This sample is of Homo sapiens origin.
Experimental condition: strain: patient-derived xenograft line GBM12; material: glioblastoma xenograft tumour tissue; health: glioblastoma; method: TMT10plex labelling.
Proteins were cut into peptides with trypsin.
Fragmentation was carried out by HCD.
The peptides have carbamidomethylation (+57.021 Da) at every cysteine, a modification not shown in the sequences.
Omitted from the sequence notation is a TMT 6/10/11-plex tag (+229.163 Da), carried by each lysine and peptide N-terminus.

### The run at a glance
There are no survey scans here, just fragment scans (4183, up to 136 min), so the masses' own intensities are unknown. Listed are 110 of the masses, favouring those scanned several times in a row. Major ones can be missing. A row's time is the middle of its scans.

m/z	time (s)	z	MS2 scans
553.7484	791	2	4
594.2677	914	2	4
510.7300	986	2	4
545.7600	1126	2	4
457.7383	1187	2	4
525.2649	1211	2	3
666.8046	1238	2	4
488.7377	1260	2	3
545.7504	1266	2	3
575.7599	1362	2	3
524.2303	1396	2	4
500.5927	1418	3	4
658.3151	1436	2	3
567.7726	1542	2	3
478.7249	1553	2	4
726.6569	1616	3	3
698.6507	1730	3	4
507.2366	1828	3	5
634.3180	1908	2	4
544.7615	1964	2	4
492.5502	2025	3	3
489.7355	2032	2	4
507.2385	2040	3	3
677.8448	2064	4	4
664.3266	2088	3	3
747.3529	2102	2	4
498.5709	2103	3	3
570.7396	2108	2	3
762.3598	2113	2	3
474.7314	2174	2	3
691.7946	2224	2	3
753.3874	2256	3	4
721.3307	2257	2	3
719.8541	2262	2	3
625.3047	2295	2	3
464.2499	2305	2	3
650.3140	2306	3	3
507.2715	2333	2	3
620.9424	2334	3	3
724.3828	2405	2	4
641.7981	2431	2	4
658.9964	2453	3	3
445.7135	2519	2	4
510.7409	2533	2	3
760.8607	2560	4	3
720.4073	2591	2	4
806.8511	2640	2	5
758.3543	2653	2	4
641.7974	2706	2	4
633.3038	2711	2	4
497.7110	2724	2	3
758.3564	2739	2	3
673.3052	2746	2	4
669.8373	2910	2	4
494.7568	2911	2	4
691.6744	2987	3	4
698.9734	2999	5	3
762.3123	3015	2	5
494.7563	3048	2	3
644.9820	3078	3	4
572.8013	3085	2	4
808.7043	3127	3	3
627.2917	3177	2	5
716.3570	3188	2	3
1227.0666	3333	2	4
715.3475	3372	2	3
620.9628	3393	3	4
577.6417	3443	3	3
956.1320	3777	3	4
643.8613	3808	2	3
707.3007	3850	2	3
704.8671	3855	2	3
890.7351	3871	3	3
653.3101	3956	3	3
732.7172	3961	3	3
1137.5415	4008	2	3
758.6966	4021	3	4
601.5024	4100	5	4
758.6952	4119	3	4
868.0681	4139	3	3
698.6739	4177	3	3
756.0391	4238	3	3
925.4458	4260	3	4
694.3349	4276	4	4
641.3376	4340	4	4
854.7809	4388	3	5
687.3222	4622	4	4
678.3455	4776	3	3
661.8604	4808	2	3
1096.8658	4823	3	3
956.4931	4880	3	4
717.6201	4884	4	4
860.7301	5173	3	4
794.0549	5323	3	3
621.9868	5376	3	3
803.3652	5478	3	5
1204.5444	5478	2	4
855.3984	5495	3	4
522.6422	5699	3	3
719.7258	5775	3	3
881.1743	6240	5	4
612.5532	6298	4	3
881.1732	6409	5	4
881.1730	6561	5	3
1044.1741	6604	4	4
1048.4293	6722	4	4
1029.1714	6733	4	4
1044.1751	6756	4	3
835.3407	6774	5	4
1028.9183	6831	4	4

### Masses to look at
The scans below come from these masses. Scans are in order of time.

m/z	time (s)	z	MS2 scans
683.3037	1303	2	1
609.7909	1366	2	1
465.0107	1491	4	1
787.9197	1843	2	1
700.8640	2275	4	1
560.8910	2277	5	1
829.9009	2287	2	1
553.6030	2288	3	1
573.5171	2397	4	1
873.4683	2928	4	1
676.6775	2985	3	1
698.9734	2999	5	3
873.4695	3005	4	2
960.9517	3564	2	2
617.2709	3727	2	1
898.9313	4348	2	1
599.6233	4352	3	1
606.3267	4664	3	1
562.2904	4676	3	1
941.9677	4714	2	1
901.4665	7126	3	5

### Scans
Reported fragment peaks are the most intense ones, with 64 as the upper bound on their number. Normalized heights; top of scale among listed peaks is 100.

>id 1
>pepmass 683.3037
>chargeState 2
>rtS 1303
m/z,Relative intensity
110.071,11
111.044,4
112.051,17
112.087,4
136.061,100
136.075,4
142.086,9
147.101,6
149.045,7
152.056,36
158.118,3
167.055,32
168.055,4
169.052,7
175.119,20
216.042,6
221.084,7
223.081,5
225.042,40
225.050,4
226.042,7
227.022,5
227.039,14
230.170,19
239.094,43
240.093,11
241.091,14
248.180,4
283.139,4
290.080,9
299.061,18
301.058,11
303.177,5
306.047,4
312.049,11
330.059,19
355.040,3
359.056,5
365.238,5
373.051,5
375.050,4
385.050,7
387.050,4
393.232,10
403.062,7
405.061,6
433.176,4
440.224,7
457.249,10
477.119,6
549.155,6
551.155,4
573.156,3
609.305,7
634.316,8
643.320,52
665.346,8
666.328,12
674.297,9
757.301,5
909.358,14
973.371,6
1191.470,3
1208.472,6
First choice: YSEGY[Phospho]PGQR [99%]
Fragment annotation: 112.09 imm R-17; 136.08 imm Y; 175.12 y1; 216.04 imm Y(ph); 230.17 intact tag; 303.18 y2; 365.24 a1; 393.23 b1; 440.22 y4-17; 457.25 y4; 609.31 b3; 634.32 precursor-98(2+); 666.33 b4; 674.30 precursor-18(2+); 757.30 y6; 909.36 b5; 973.37 y8

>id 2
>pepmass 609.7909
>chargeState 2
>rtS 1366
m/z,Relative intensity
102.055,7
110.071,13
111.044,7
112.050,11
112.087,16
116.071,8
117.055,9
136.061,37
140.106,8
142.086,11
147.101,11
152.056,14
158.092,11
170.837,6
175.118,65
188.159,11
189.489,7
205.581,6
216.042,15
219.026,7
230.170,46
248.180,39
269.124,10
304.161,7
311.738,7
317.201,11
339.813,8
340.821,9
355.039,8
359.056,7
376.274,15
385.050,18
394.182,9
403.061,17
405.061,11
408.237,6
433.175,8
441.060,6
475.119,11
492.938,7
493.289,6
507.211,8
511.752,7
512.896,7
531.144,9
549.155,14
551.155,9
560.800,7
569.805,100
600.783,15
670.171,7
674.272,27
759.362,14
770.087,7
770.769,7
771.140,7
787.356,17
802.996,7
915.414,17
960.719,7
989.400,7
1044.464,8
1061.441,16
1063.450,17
First choice: SY[Phospho]NLQER [98%]
Fragment annotation: 102.06 imm E; 112.09 imm R-17; 158.09 y1-17; 175.12 y1; 216.04 imm Y(ph); 230.17 intact tag; 304.16 y2; 317.20 b1; 560.80 precursor-98(2+); 600.78 precursor-18(2+); 674.27 b3; 759.36 a4; 787.36 b4; 915.41 b5; 1044.46 b6

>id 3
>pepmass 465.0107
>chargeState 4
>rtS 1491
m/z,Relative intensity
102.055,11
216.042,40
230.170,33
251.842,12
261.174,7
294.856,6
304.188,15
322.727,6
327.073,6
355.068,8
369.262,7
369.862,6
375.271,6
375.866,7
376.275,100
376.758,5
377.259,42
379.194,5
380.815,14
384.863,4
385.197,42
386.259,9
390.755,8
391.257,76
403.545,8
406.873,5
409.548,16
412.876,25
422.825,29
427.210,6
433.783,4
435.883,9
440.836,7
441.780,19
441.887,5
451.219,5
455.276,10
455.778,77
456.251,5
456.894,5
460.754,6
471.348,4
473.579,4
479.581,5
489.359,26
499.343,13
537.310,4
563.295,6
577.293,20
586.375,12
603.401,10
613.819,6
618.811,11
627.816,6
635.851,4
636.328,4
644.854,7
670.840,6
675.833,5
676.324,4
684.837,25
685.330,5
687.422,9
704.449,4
First choice: KGHEY[Phospho]TNIK [99%]
Fragment annotation: 102.06 imm E; 216.04 imm Y(ph); 230.17 intact tag; 261.17 b3(3+); 304.19 b4(3+); 322.73 b2(2+); 376.28 y1; 385.20 b5(3+); 391.26 b3(2+); 455.78 b4(2+); 456.89 b7(3+); 460.75 precursor-17(4+); 471.35 y2-18; 489.36 y2; 577.29 b5(2+); 586.38 y3-17; 603.40 y3; 618.81 b6-18(2+); 627.82 b6(2+); 675.83 b7-18(2+); 676.32 b7-17(2+); 684.84 b7(2+); 687.42 y4-17; 704.45 y4

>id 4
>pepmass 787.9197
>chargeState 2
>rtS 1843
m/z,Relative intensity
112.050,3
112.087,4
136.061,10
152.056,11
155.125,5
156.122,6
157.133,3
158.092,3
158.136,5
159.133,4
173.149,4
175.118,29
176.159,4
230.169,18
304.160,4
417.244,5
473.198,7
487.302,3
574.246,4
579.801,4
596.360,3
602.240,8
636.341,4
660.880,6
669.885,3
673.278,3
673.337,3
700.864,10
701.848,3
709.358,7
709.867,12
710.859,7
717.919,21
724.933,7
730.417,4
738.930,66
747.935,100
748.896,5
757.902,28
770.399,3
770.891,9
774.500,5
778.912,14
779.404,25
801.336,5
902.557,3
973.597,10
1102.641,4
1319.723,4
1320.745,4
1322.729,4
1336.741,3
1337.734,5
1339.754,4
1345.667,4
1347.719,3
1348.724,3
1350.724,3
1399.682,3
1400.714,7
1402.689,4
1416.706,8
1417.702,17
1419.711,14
First choice: Y[Phospho]EAQKLER [99%]
Fragment annotation: 112.09 imm R-17; 158.09 y1-17; 175.12 y1; 230.17 intact tag; 304.16 y2; 417.24 y3; 473.20 b1; 487.30 y6(2+); 574.25 a2; 579.80 b5(2+); 602.24 b2; 636.34 b6(2+); 673.28 b3; 700.86 b7(2+); 738.93 precursor-98(2+); 774.50 y4; 778.91 precursor-18(2+); 779.40 precursor-17(2+); 801.34 b4; 902.56 y5; 973.60 y6; 1102.64 y7; 1400.71 b7

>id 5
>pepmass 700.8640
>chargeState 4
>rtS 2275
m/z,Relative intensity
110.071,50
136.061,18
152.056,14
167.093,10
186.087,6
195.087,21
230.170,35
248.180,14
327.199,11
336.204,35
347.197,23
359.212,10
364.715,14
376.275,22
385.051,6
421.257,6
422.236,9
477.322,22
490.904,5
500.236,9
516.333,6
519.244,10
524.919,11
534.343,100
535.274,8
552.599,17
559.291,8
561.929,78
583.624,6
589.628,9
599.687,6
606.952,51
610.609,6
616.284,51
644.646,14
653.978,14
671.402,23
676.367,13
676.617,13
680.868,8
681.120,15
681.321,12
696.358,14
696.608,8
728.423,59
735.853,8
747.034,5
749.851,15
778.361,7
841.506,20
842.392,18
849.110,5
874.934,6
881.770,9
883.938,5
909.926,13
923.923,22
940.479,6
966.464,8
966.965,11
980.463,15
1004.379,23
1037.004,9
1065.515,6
First choice: EAEY[Phospho]SDKHGQYLIGHGTK [99%]
Fragment annotation: 110.07 imm H; 167.09 HG-28 internal; 186.09 GQ internal; 195.09 HG internal; 230.17 intact tag; 327.20 y4-18(2+); 336.20 y4(2+); 359.21 b1; 364.72 y5(2+); 376.28 y1; 421.26 y6(2+); 477.32 y2; 500.24 b8(3+); 516.33 y3-18; 519.24 b9(3+); 534.34 y3; 559.29 b3; 561.93 b10(3+); 599.69 y12(3+); 616.28 b11(3+); 653.98 b12(3+); 671.40 y4; 676.37 precursor-98(4+); 676.62 precursor-98(4+)+i; 681.32 b7(2+); 696.36 precursor-18(4+); 696.61 precursor-17(4+); 728.42 y5; 749.85 b8(2+); 778.36 b9(2+); 841.51 y6; 842.39 b10(2+); 923.92 b11(2+); 980.46 b12(2+); 1004.38 b6; 1037.00 b13(2+); 1065.52 b14(2+)

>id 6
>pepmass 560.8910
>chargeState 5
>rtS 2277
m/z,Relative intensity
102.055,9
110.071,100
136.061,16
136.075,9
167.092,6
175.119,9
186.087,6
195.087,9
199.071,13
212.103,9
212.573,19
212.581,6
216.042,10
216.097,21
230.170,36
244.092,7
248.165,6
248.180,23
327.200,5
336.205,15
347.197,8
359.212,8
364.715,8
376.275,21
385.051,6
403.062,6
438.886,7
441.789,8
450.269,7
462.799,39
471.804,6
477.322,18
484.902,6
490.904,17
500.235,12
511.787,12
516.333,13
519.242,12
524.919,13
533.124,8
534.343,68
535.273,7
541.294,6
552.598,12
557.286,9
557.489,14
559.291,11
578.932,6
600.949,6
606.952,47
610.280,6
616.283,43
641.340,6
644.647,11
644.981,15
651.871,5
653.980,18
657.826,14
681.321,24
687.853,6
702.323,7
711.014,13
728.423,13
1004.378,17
The same neutral mass as scan 5, in a different charge state and at about the same time. Shared peaks include that scan's b11(3+), b12(3+), y1, y2, y3, y4(2+), y5 and y5(2+).
First choice: EAEY[Phospho]SDKHGQYLIGHGTK [98%]
Fragment annotation: 102.06 imm E; 110.07 imm H; 136.08 imm Y; 167.09 HG-28 internal; 186.09 GQ internal; 195.09 HG internal; 216.04 imm Y(ph); 230.17 intact tag; 327.20 y4-18(2+); 336.21 y4(2+); 359.21 b1; 364.72 y5(2+); 376.28 y1; 477.32 y2; 500.24 b8(3+); 516.33 y3-18; 519.24 b9(3+); 534.34 y3; 541.29 precursor-98(5+); 557.29 precursor-18(5+); 557.49 precursor-17(5+); 559.29 b3; 616.28 b11(3+); 651.87 y10(2+); 653.98 b12(3+); 681.32 b7(2+); 728.42 y5; 1004.38 b6

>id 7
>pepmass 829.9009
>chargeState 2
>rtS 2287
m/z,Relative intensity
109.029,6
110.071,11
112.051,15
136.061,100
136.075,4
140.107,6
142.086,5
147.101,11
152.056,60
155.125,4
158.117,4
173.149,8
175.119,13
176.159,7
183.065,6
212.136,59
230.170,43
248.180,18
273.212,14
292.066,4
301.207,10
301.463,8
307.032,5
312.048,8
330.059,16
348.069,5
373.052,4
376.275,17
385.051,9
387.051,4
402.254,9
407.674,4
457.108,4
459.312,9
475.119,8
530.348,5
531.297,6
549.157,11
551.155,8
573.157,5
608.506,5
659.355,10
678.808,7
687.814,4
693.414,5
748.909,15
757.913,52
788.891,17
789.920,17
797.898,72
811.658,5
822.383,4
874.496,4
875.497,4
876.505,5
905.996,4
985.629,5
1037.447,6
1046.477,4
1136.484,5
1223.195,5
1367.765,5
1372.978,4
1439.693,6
First choice: ATEQY[Phospho]YAM[Oxidation]K [50%] or ATEQYY[Phospho]AM[Oxidation]K [40%]
Localization is not certain.
Fragment annotation (best match): 136.08 imm Y; 230.17 intact tag; 273.21 a1; 301.21 b1; 376.28 y1; 402.25 b2; 459.31 y2-64; 530.35 y3-64; 531.30 b3; 659.36 b4; 693.41 y4-64; 797.90 precursor-64(2+); 1136.48 b7

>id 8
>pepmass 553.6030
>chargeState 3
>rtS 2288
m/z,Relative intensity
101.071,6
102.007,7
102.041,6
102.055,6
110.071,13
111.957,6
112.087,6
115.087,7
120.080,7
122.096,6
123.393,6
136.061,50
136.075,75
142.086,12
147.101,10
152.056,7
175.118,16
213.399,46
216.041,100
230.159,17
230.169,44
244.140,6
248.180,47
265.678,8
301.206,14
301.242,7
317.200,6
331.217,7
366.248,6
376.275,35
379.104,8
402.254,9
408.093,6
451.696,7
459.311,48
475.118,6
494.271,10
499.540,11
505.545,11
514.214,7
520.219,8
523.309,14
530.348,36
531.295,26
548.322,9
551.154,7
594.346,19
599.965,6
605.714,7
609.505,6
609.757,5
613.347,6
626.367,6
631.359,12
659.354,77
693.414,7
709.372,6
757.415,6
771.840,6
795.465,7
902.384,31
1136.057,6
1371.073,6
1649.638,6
First choice: ATEQY[Phospho]YAM[Oxidation]K [99%]
Fragment annotation: 101.07 imm Q; 102.06 imm E; 136.08 imm Y; 216.04 imm Y(ph); 230.17 intact tag; 301.21 b1; 376.28 y1; 402.25 b2; 459.31 y2-64; 523.31 y2; 530.35 y3-64; 531.30 b3; 594.35 y3; 631.36 a4; 659.35 b4; 693.41 y4-64; 757.42 y4; 902.38 b5

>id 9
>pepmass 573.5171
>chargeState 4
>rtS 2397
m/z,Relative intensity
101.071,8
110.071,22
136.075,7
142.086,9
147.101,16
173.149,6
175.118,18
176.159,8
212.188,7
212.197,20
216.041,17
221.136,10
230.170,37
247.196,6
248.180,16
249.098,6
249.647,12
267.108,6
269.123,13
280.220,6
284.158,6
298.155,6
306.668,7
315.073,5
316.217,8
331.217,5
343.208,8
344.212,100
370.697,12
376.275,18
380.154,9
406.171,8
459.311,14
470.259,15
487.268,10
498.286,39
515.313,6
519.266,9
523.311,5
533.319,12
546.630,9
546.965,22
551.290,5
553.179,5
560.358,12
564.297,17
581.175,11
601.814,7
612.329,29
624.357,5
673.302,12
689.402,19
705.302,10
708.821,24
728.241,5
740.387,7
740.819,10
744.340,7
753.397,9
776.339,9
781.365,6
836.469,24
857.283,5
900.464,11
First choice: NPGNQAAY[Phospho]EHFETM[Oxidation]K [99%]
Fragment annotation: 101.07 imm Q; 110.07 imm H; 136.08 imm Y; 216.04 imm Y(ph); 230.17 intact tag; 269.12 PGN internal; 316.22 a1; 344.21 b1; 376.28 y1; 459.31 y2-64; 487.27 y6-64(2+); 498.29 b3; 519.27 y6(2+); 523.31 y2; 560.36 y3-64; 581.18 AY[Phospho]EH internal; 612.33 b4; 624.36 y3; 673.30 y8-64(2+); 689.40 y4-64; 705.30 y8(2+); 708.82 y9-64(2+); 740.39 b5; 740.82 y9(2+); 744.34 y10-64(2+); 753.40 y4; 776.34 y10(2+); 836.47 y5-64; 900.46 y5

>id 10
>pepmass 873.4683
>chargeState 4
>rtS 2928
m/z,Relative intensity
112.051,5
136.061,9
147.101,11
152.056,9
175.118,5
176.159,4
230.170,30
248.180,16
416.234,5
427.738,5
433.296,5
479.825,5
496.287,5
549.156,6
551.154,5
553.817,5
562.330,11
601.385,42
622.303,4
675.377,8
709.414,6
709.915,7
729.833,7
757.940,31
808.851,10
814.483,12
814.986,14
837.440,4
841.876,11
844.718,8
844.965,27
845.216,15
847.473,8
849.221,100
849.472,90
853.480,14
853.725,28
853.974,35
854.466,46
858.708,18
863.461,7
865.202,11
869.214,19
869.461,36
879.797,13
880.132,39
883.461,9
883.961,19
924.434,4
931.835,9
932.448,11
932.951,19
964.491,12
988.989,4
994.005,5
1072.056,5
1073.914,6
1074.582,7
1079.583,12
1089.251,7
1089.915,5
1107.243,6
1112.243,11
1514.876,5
First choice: QAGRPDLRPEGVY[Phospho]DIPPTCTKPAGK [90%]
Fragment annotation: 230.17 intact tag; 427.74 b6(2+); 433.30 y2; 479.83 y5(2+); 496.29 LRPE internal; 553.82 b8-17(2+); 562.33 b8(2+); 601.39 y4; 675.38 b10(2+); 709.41 y9(2+); 709.92 y9(2+)+i; 757.94 y10(2+); 814.48 y11(2+); 814.99 y11(2+)+i; 837.44 b6-17; 854.47 b6; 869.21 precursor-17(4+); 869.46 precursor-17(4+)+i; 879.80 y19(3+); 880.13 y19(3+)+i; 932.45 b14(2+); 932.95 b14(2+)+i; 988.99 b15(2+); 1514.88 y10

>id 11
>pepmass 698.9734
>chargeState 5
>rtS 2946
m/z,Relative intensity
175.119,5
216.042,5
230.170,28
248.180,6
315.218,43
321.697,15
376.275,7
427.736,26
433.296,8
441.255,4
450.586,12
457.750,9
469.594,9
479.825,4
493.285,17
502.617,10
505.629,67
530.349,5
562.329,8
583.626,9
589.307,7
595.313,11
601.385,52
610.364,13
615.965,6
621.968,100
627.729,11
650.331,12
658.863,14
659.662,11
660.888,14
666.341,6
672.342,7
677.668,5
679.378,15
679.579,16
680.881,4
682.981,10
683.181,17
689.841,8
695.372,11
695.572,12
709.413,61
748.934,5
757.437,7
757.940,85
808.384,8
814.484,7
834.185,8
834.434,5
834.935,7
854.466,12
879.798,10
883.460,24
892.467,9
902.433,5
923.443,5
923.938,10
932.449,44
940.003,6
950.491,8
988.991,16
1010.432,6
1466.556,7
Same neutral mass as scan 10, at another charge and at about the same time. Recurring here: that scan's b15(2+), y2, y4, y5(2+), y9(2+), y10(2+), y11(2+) and y19(3+).
First choice: QAGRPDLRPEGVY[Phospho]DIPPTCTKPAGK [99%]
Fragment annotation: 216.04 imm Y(ph); 230.17 intact tag; 321.70 b4(2+); 376.28 y1; 427.74 b6(2+); 433.30 y2; 450.59 b10(3+); 469.59 b11(3+); 479.83 y5(2+); 502.62 b12(3+); 505.63 y10(3+); 530.35 y6(2+); 562.33 b8(2+); 583.63 b13(3+); 601.39 y4; 610.36 y7(2+); 621.97 b14(3+); 659.66 b15(3+); 660.89 y8(2+); 679.38 precursor-98(5+); 679.58 precursor-98(5+)+i; 695.37 precursor-18(5+); 695.57 precursor-17(5+); 709.41 y9(2+); 748.93 y10-18(2+); 757.94 y10(2+); 814.48 y11(2+); 854.47 b6; 879.80 y19(3+); 923.44 b14-18(2+); 923.94 b14-17(2+); 932.45 b14(2+); 950.49 y21(3+); 988.99 b15(2+)

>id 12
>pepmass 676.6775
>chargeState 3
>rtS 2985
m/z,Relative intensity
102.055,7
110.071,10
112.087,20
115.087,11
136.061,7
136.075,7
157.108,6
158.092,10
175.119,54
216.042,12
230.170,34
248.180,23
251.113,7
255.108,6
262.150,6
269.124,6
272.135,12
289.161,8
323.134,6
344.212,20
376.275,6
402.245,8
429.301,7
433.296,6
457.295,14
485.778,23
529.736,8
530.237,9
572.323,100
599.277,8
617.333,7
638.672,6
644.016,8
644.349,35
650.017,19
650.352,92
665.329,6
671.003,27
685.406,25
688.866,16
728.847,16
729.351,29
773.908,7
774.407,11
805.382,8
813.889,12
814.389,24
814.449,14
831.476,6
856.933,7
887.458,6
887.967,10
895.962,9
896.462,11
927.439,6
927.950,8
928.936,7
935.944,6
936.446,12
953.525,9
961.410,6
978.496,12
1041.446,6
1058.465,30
First choice: NLDIERPTY[Phospho]TNLNR [99%]
Fragment annotation: 102.06 imm E; 112.09 imm R-17; 136.08 imm Y; 157.11 y1-18; 158.09 y1-17; 175.12 y1; 216.04 imm Y(ph); 230.17 intact tag; 272.14 y2-17; 289.16 y2; 344.21 b1; 402.25 y3; 429.30 a2; 457.30 b2; 485.78 b6(2+); 529.74 y8(2+); 530.24 y8(2+)+i; 572.32 b3; 599.28 y9-17(2+); 617.33 y5; 644.02 precursor-98(3+); 671.00 precursor-17(3+); 685.41 b4; 728.85 y11(2+); 805.38 b11-17(2+); 813.89 b11(2+); 814.39 b11(2+)+i; 814.45 b5; 953.53 b6-17; 961.41 y7; 1041.45 y8-17; 1058.47 y8

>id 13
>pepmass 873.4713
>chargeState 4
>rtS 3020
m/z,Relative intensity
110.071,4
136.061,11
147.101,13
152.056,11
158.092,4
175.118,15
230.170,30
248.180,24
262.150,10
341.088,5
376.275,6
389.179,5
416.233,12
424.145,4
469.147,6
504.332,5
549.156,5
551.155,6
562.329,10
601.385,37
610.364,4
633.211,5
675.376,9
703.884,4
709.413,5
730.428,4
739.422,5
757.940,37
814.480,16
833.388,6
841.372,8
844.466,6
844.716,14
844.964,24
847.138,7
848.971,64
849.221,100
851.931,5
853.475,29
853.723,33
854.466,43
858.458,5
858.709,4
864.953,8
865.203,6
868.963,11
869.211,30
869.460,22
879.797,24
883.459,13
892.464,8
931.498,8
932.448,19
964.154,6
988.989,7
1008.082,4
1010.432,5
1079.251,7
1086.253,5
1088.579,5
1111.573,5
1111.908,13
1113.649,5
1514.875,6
Same precursor as scan 10, but 2 min later. The peaks in common include that scan's b14(2+), b15(2+), y4, y9(2+), y10, y10(2+), y11(2+) and y19(3+).
First choice: QAGRPDLRPEGVY[Phospho]DIPPTCTKPAGK [90%]
Fragment annotation: 230.17 intact tag; 376.28 y1; 504.33 y3; 562.33 b8(2+); 601.39 y4; 610.36 y7(2+); 675.38 b10(2+); 703.88 b11(2+); 709.41 y9(2+); 757.94 y10(2+); 814.48 y11(2+); 848.97 precursor-98(4+); 849.22 precursor-98(4+)+i; 854.47 b6; 868.96 precursor-18(4+); 869.21 precursor-17(4+); 869.46 precursor-17(4+)+i; 879.80 y19(3+); 932.45 b14(2+); 964.15 b21(3+); 988.99 b15(2+); 1514.88 y10

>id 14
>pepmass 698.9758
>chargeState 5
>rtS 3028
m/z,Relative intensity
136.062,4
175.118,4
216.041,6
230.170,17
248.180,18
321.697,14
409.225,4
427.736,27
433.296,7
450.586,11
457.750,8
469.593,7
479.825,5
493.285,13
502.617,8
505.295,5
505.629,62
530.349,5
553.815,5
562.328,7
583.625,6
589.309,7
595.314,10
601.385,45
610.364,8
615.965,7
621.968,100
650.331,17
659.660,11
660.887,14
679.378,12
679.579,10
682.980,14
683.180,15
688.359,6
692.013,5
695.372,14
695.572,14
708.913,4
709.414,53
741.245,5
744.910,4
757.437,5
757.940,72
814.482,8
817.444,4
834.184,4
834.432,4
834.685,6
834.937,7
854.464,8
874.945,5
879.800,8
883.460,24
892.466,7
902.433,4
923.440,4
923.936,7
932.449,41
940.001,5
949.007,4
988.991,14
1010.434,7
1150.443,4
Same neutral mass as scan 10, at another charge, but 2 min later. Recurring here: that scan's b15(2+), y2, y4, y5(2+), y9(2+), y10(2+), y11(2+) and y19(3+).
First choice: QAGRPDLRPEGVY[Phospho]DIPPTCTKPAGK [99%]
Fragment annotation: 216.04 imm Y(ph); 230.17 intact tag; 321.70 b4(2+); 427.74 b6(2+); 433.30 y2; 450.59 b10(3+); 469.59 b11(3+); 479.83 y5(2+); 502.62 b12(3+); 505.63 y10(3+); 530.35 y6(2+); 553.82 b8-17(2+); 562.33 b8(2+); 583.63 b13(3+); 601.39 y4; 610.36 y7(2+); 621.97 b14(3+); 659.66 b15(3+); 660.89 y8(2+); 679.38 precursor-98(5+); 679.58 precursor-98(5+)+i; 692.01 b16(3+); 695.37 precursor-18(5+); 695.57 precursor-17(5+); 709.41 y9(2+); 741.25 PEGVY[Phospho]D internal; 744.91 b12-17(2+); 757.94 y10(2+); 814.48 y11(2+); 817.44 PTCTK internal; 854.46 b6; 879.80 y19(3+); 923.44 b14-18(2+); 923.94 b14-17(2+); 932.45 b14(2+); 988.99 b15(2+)

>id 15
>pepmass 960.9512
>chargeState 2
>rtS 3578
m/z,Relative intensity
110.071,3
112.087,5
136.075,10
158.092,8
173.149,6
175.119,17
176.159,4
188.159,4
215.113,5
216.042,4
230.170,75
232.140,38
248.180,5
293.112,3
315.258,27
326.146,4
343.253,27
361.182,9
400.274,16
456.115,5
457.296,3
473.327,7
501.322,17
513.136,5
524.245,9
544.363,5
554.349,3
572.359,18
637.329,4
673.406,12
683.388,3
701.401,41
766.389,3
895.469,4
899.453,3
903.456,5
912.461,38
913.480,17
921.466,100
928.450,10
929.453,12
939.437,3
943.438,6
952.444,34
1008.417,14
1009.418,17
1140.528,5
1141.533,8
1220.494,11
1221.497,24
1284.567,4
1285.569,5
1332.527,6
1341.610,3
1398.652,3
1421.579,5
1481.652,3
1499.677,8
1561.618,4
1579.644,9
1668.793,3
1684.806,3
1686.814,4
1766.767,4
First choice: IGTAEPDY[Phospho]GALYEGR [99%]
Fragment annotation: 112.09 imm R-17; 136.08 imm Y; 158.09 y1-17; 175.12 y1; 215.11 y2-17; 216.04 imm Y(ph); 230.17 intact tag; 232.14 y2; 293.11 YE internal; 315.26 a1; 343.25 b1; 361.18 y3; 400.27 b2; 456.12 PDY[Phospho] internal; 473.33 a3; 501.32 b3; 513.14 PDY[Phospho]G internal; 524.25 y4; 544.36 a4; 554.35 b4-18; 572.36 b4; 637.33 y5; 673.41 a5; 683.39 b5-18; 701.40 b5; 895.47 b7-18; 913.48 b7; 1008.42 y8; 1009.42 y8+i; 1220.49 y10; 1284.57 b10; 1285.57 b10+i; 1561.62 y14-17

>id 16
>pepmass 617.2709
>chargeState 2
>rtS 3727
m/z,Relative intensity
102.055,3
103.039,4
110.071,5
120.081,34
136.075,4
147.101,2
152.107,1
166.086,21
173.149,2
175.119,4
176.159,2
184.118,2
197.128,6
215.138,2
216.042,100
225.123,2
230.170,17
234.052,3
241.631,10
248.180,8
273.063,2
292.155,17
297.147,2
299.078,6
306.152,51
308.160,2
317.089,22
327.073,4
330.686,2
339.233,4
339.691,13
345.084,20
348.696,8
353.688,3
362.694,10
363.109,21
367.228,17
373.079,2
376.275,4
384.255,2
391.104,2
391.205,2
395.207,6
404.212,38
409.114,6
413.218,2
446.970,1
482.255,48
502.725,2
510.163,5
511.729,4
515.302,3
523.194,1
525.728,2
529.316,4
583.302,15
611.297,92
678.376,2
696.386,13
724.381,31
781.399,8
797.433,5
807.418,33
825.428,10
First choice: HDELTY[Phospho]F [99%]
Fragment annotation: 102.06 imm E; 110.07 imm H; 120.08 imm F; 136.08 imm Y; 166.09 y1; 197.13 LT-18 internal; 215.14 LT internal; 216.04 imm Y(ph); 230.17 intact tag; 317.09 TY[Phospho]-28 internal; 327.07 TY[Phospho]-18 internal; 339.23 a1; 345.08 TY[Phospho] internal; 353.69 b4-18(2+); 362.69 b4(2+); 367.23 b1; 391.10 y2-18; 404.21 b5-18(2+); 409.11 y2; 413.22 b5(2+); 482.26 b2; 510.16 y3; 525.73 b6-18(2+); 583.30 a3; 611.30 b3; 696.39 a4; 724.38 b4; 797.43 a5; 807.42 b5-18; 825.43 b5

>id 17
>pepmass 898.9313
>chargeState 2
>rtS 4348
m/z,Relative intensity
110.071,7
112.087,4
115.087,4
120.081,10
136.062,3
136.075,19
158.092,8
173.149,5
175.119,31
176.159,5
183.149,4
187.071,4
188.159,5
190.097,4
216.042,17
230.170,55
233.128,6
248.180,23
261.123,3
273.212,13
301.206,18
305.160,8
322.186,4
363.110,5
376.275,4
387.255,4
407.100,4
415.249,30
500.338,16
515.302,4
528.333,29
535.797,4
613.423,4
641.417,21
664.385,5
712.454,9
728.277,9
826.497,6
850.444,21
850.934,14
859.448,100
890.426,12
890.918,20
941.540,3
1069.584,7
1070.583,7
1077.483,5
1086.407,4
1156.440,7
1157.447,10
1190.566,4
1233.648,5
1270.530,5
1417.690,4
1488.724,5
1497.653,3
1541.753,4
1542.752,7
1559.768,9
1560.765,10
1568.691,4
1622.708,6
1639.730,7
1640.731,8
First choice: ANLLANNEY[Phospho]YFR [60%] or ANLLANNEYY[Phospho]FR [35%]
Localization is not certain.
Fragment annotation (best match): 112.09 imm R-17; 120.08 imm F; 136.08 imm Y; 158.09 y1-17; 175.12 y1; 216.04 imm Y(ph); 230.17 intact tag; 273.21 a1; 301.21 b1; 305.16 y2-17; 322.19 y2; 387.26 a2; 415.25 b2; 500.34 a3; 528.33 b3; 613.42 a4; 641.42 b4; 712.45 b5; 728.28 y4; 826.50 b6; 1069.58 b8; 1070.58 b8+i; 1156.44 y8

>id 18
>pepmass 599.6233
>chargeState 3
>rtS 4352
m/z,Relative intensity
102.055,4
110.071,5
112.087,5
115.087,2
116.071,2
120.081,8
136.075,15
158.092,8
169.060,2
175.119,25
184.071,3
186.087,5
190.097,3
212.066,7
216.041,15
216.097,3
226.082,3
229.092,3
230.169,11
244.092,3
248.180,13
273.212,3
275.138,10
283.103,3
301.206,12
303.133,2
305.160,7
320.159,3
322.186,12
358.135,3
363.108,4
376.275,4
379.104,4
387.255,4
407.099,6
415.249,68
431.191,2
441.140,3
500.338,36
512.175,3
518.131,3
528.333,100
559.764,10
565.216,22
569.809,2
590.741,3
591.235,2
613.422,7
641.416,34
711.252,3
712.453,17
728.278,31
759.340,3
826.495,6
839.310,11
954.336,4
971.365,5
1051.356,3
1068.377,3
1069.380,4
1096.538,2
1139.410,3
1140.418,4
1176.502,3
First choice: ANLLANNEYY[Phospho]FR [95%]
Fragment annotation: 102.06 imm E; 112.09 imm R-17; 120.08 imm F; 136.08 imm Y; 158.09 y1-17; 175.12 y1; 186.09 AN internal; 216.04 imm Y(ph); 216.10 NE-28 internal; 226.08 NE-18 internal; 229.09 NN internal; 230.17 intact tag; 244.09 NE internal; 273.21 a1; 301.21 b1; 305.16 y2-17; 322.19 y2; 358.14 NNE internal; 379.10 YY[Phospho]-28 internal; 387.26 a2; 407.10 YY[Phospho] internal; 415.25 b2; 500.34 a3; 528.33 b3; 565.22 y3; 613.42 a4; 641.42 b4; 711.25 y4-17; 712.45 b5; 728.28 y4; 826.50 b6; 839.31 y5-18; 954.34 y6-17; 971.37 y6; 1068.38 y7-17; 1139.41 y8-17

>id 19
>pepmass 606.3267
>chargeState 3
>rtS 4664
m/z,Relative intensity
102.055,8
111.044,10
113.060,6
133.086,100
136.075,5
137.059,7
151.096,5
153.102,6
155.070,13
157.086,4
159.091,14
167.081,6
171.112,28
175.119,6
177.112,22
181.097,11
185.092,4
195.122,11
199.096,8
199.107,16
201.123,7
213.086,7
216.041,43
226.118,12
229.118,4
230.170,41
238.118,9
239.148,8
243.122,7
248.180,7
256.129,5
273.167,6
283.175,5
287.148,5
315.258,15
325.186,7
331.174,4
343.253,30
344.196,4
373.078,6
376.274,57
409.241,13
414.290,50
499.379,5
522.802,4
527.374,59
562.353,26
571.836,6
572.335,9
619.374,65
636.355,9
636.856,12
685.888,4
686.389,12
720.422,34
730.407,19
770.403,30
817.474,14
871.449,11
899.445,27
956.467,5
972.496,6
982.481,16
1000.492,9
First choice: IALY[Phospho]ETPTGWK [99%]
Fragment annotation: 102.06 imm E; 136.08 imm Y; 159.09 imm W; 171.11 TP-28 internal; 181.10 TP-18 internal; 199.11 TP internal; 216.04 imm Y(ph); 230.17 intact tag; 238.12 PTG-18 internal; 256.13 PTG internal; 273.17 y2-17(2+); 315.26 a1; 343.25 b1; 373.08 Y[Phospho]E internal; 376.27 y1; 409.24 y5(2+); 414.29 b2; 499.38 a3; 527.37 b3; 562.35 y2; 619.37 y3; 720.42 y4; 770.40 b4; 817.47 y5; 871.45 a5; 899.45 b5; 972.50 a6; 982.48 b6-18; 1000.49 b6

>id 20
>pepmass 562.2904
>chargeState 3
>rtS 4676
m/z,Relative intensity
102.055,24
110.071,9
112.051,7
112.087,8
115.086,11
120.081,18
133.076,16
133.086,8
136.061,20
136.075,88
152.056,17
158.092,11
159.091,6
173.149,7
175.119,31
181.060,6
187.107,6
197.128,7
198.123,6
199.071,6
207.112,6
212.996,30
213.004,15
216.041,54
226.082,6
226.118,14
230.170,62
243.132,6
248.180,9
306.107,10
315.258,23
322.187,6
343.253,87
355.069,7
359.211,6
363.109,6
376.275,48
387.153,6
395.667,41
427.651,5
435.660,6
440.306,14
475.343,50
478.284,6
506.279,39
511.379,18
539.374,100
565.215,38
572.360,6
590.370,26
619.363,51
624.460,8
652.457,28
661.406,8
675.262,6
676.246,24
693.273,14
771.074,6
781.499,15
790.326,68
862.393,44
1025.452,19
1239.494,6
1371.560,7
First choice: IPVIENPQY[Phospho]FR [99%]
Fragment annotation: 102.06 imm E; 112.09 imm R-17; 120.08 imm F; 136.08 imm Y; 158.09 y1-17; 175.12 y1; 197.13 PV internal; 198.12 PQ-28 internal; 216.04 imm Y(ph); 226.12 PQ internal; 230.17 intact tag; 243.13 IE internal; 315.26 a1; 322.19 y2; 343.25 b1; 387.15 y5-17(2+); 395.67 y5(2+); 440.31 b2; 511.38 a3; 539.37 b3; 565.22 y3; 624.46 a4; 652.46 b4; 675.26 y4-18; 676.25 y4-17; 693.27 y4; 781.50 b5; 790.33 y5

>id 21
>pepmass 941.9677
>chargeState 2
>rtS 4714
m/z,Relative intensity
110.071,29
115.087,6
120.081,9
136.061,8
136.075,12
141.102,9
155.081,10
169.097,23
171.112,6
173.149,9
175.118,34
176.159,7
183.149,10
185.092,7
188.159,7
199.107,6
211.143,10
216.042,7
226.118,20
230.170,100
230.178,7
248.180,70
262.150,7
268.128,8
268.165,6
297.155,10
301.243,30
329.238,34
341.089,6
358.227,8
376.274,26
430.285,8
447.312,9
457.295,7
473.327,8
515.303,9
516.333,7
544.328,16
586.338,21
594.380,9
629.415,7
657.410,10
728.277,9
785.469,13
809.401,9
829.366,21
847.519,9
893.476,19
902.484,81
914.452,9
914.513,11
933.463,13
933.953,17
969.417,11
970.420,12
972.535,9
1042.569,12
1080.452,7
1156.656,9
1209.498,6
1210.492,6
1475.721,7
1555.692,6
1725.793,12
First choice: VTNLQEGAIYY[Phospho]FR [50%] or VTNLQEGAIY[Phospho]YFR [50%]
Localization is not certain.
Fragment annotation (best match): 120.08 imm F; 136.08 imm Y; 175.12 y1; 216.04 imm Y(ph); 230.17 intact tag; 301.24 a1; 329.24 b1; 430.29 b2; 516.33 a3; 544.33 b3; 629.42 a4; 657.41 b4; 728.28 y4; 785.47 b5; 914.51 b6; 969.42 y7; 970.42 y7+i; 1042.57 b8; 1080.45 y8-18; 1209.50 y9-17; 1210.49 y9-17+i

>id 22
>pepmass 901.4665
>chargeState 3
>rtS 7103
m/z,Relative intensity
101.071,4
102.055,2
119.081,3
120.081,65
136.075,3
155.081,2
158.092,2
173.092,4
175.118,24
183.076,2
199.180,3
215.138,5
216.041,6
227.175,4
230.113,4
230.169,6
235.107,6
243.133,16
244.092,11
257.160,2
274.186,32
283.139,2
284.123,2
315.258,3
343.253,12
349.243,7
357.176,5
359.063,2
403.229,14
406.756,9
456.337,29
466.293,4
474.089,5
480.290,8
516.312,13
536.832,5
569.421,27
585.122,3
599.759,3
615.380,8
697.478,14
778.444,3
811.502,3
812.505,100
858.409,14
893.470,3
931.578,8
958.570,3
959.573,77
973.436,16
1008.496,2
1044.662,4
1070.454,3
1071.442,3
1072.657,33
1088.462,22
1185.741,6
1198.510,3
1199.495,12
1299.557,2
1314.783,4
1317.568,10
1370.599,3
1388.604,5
First choice: LIIQDFILEATQDDY[Phospho]VLEVR [99%]
Fragment annotation: 101.07 imm Q; 102.06 imm E; 120.08 imm F; 136.08 imm Y; 155.08 AT-18 internal; 158.09 y1-17; 173.09 AT internal; 175.12 y1; 199.18 II-28 internal; 215.14 LE-28 internal; 216.04 imm Y(ph); 227.18 II internal; 230.11 TQ internal; 230.17 intact tag; 243.13 LE internal; 244.09 QD internal; 257.16 y2-17; 274.19 y2; 315.26 a1; 343.25 b1; 357.18 IQD internal; 359.06 DY[Phospho] internal; 403.23 y3; 456.34 b2; 474.09 DDY[Phospho] internal; 516.31 y4; 569.42 b3; 599.76 y9-18(2+); 615.38 y5; 697.48 b4; 812.51 b5; 858.41 y6; 931.58 a6; 959.57 b6; 973.44 y7; 1044.66 a7; 1070.45 y8-18; 1071.44 y8-17; 1072.66 b7; 1088.46 y8; 1185.74 b8; 1198.51 y9-18; 1199.50 y9-17; 1299.56 y10-18; 1314.78 b9; 1317.57 y10; 1370.60 y11-18; 1388.60 y11

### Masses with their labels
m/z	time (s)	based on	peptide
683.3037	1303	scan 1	YSEGY[Phospho]PGQR
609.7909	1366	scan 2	SY[Phospho]NLQER
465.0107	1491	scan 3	KGHEY[Phospho]TNIK
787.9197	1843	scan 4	Y[Phospho]EAQKLER
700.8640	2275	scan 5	EAEY[Phospho]SDKHGQYLIGHGTK
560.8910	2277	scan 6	EAEY[Phospho]SDKHGQYLIGHGTK
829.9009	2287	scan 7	ATEQY[Phospho]YAM[Oxidation]K (site uncertain)
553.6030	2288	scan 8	ATEQY[Phospho]YAM[Oxidation]K
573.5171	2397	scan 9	NPGNQAAY[Phospho]EHFETM[Oxidation]K
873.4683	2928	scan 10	QAGRPDLRPEGVY[Phospho]DIPPTCTKPAGK
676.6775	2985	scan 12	NLDIERPTY[Phospho]TNLNR
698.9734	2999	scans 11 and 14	QAGRPDLRPEGVY[Phospho]DIPPTCTKPAGK
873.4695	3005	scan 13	QAGRPDLRPEGVY[Phospho]DIPPTCTKPAGK
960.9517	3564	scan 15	IGTAEPDY[Phospho]GALYEGR
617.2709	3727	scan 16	HDELTY[Phospho]F
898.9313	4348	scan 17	ANLLANNEY[Phospho]YFR (site uncertain)
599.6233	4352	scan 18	ANLLANNEYY[Phospho]FR
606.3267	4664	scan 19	IALY[Phospho]ETPTGWK
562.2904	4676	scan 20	IPVIENPQY[Phospho]FR
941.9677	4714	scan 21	VTNLQEGAIYY[Phospho]FR (site uncertain)
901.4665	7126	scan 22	LIIQDFILEATQDDY[Phospho]VLEVR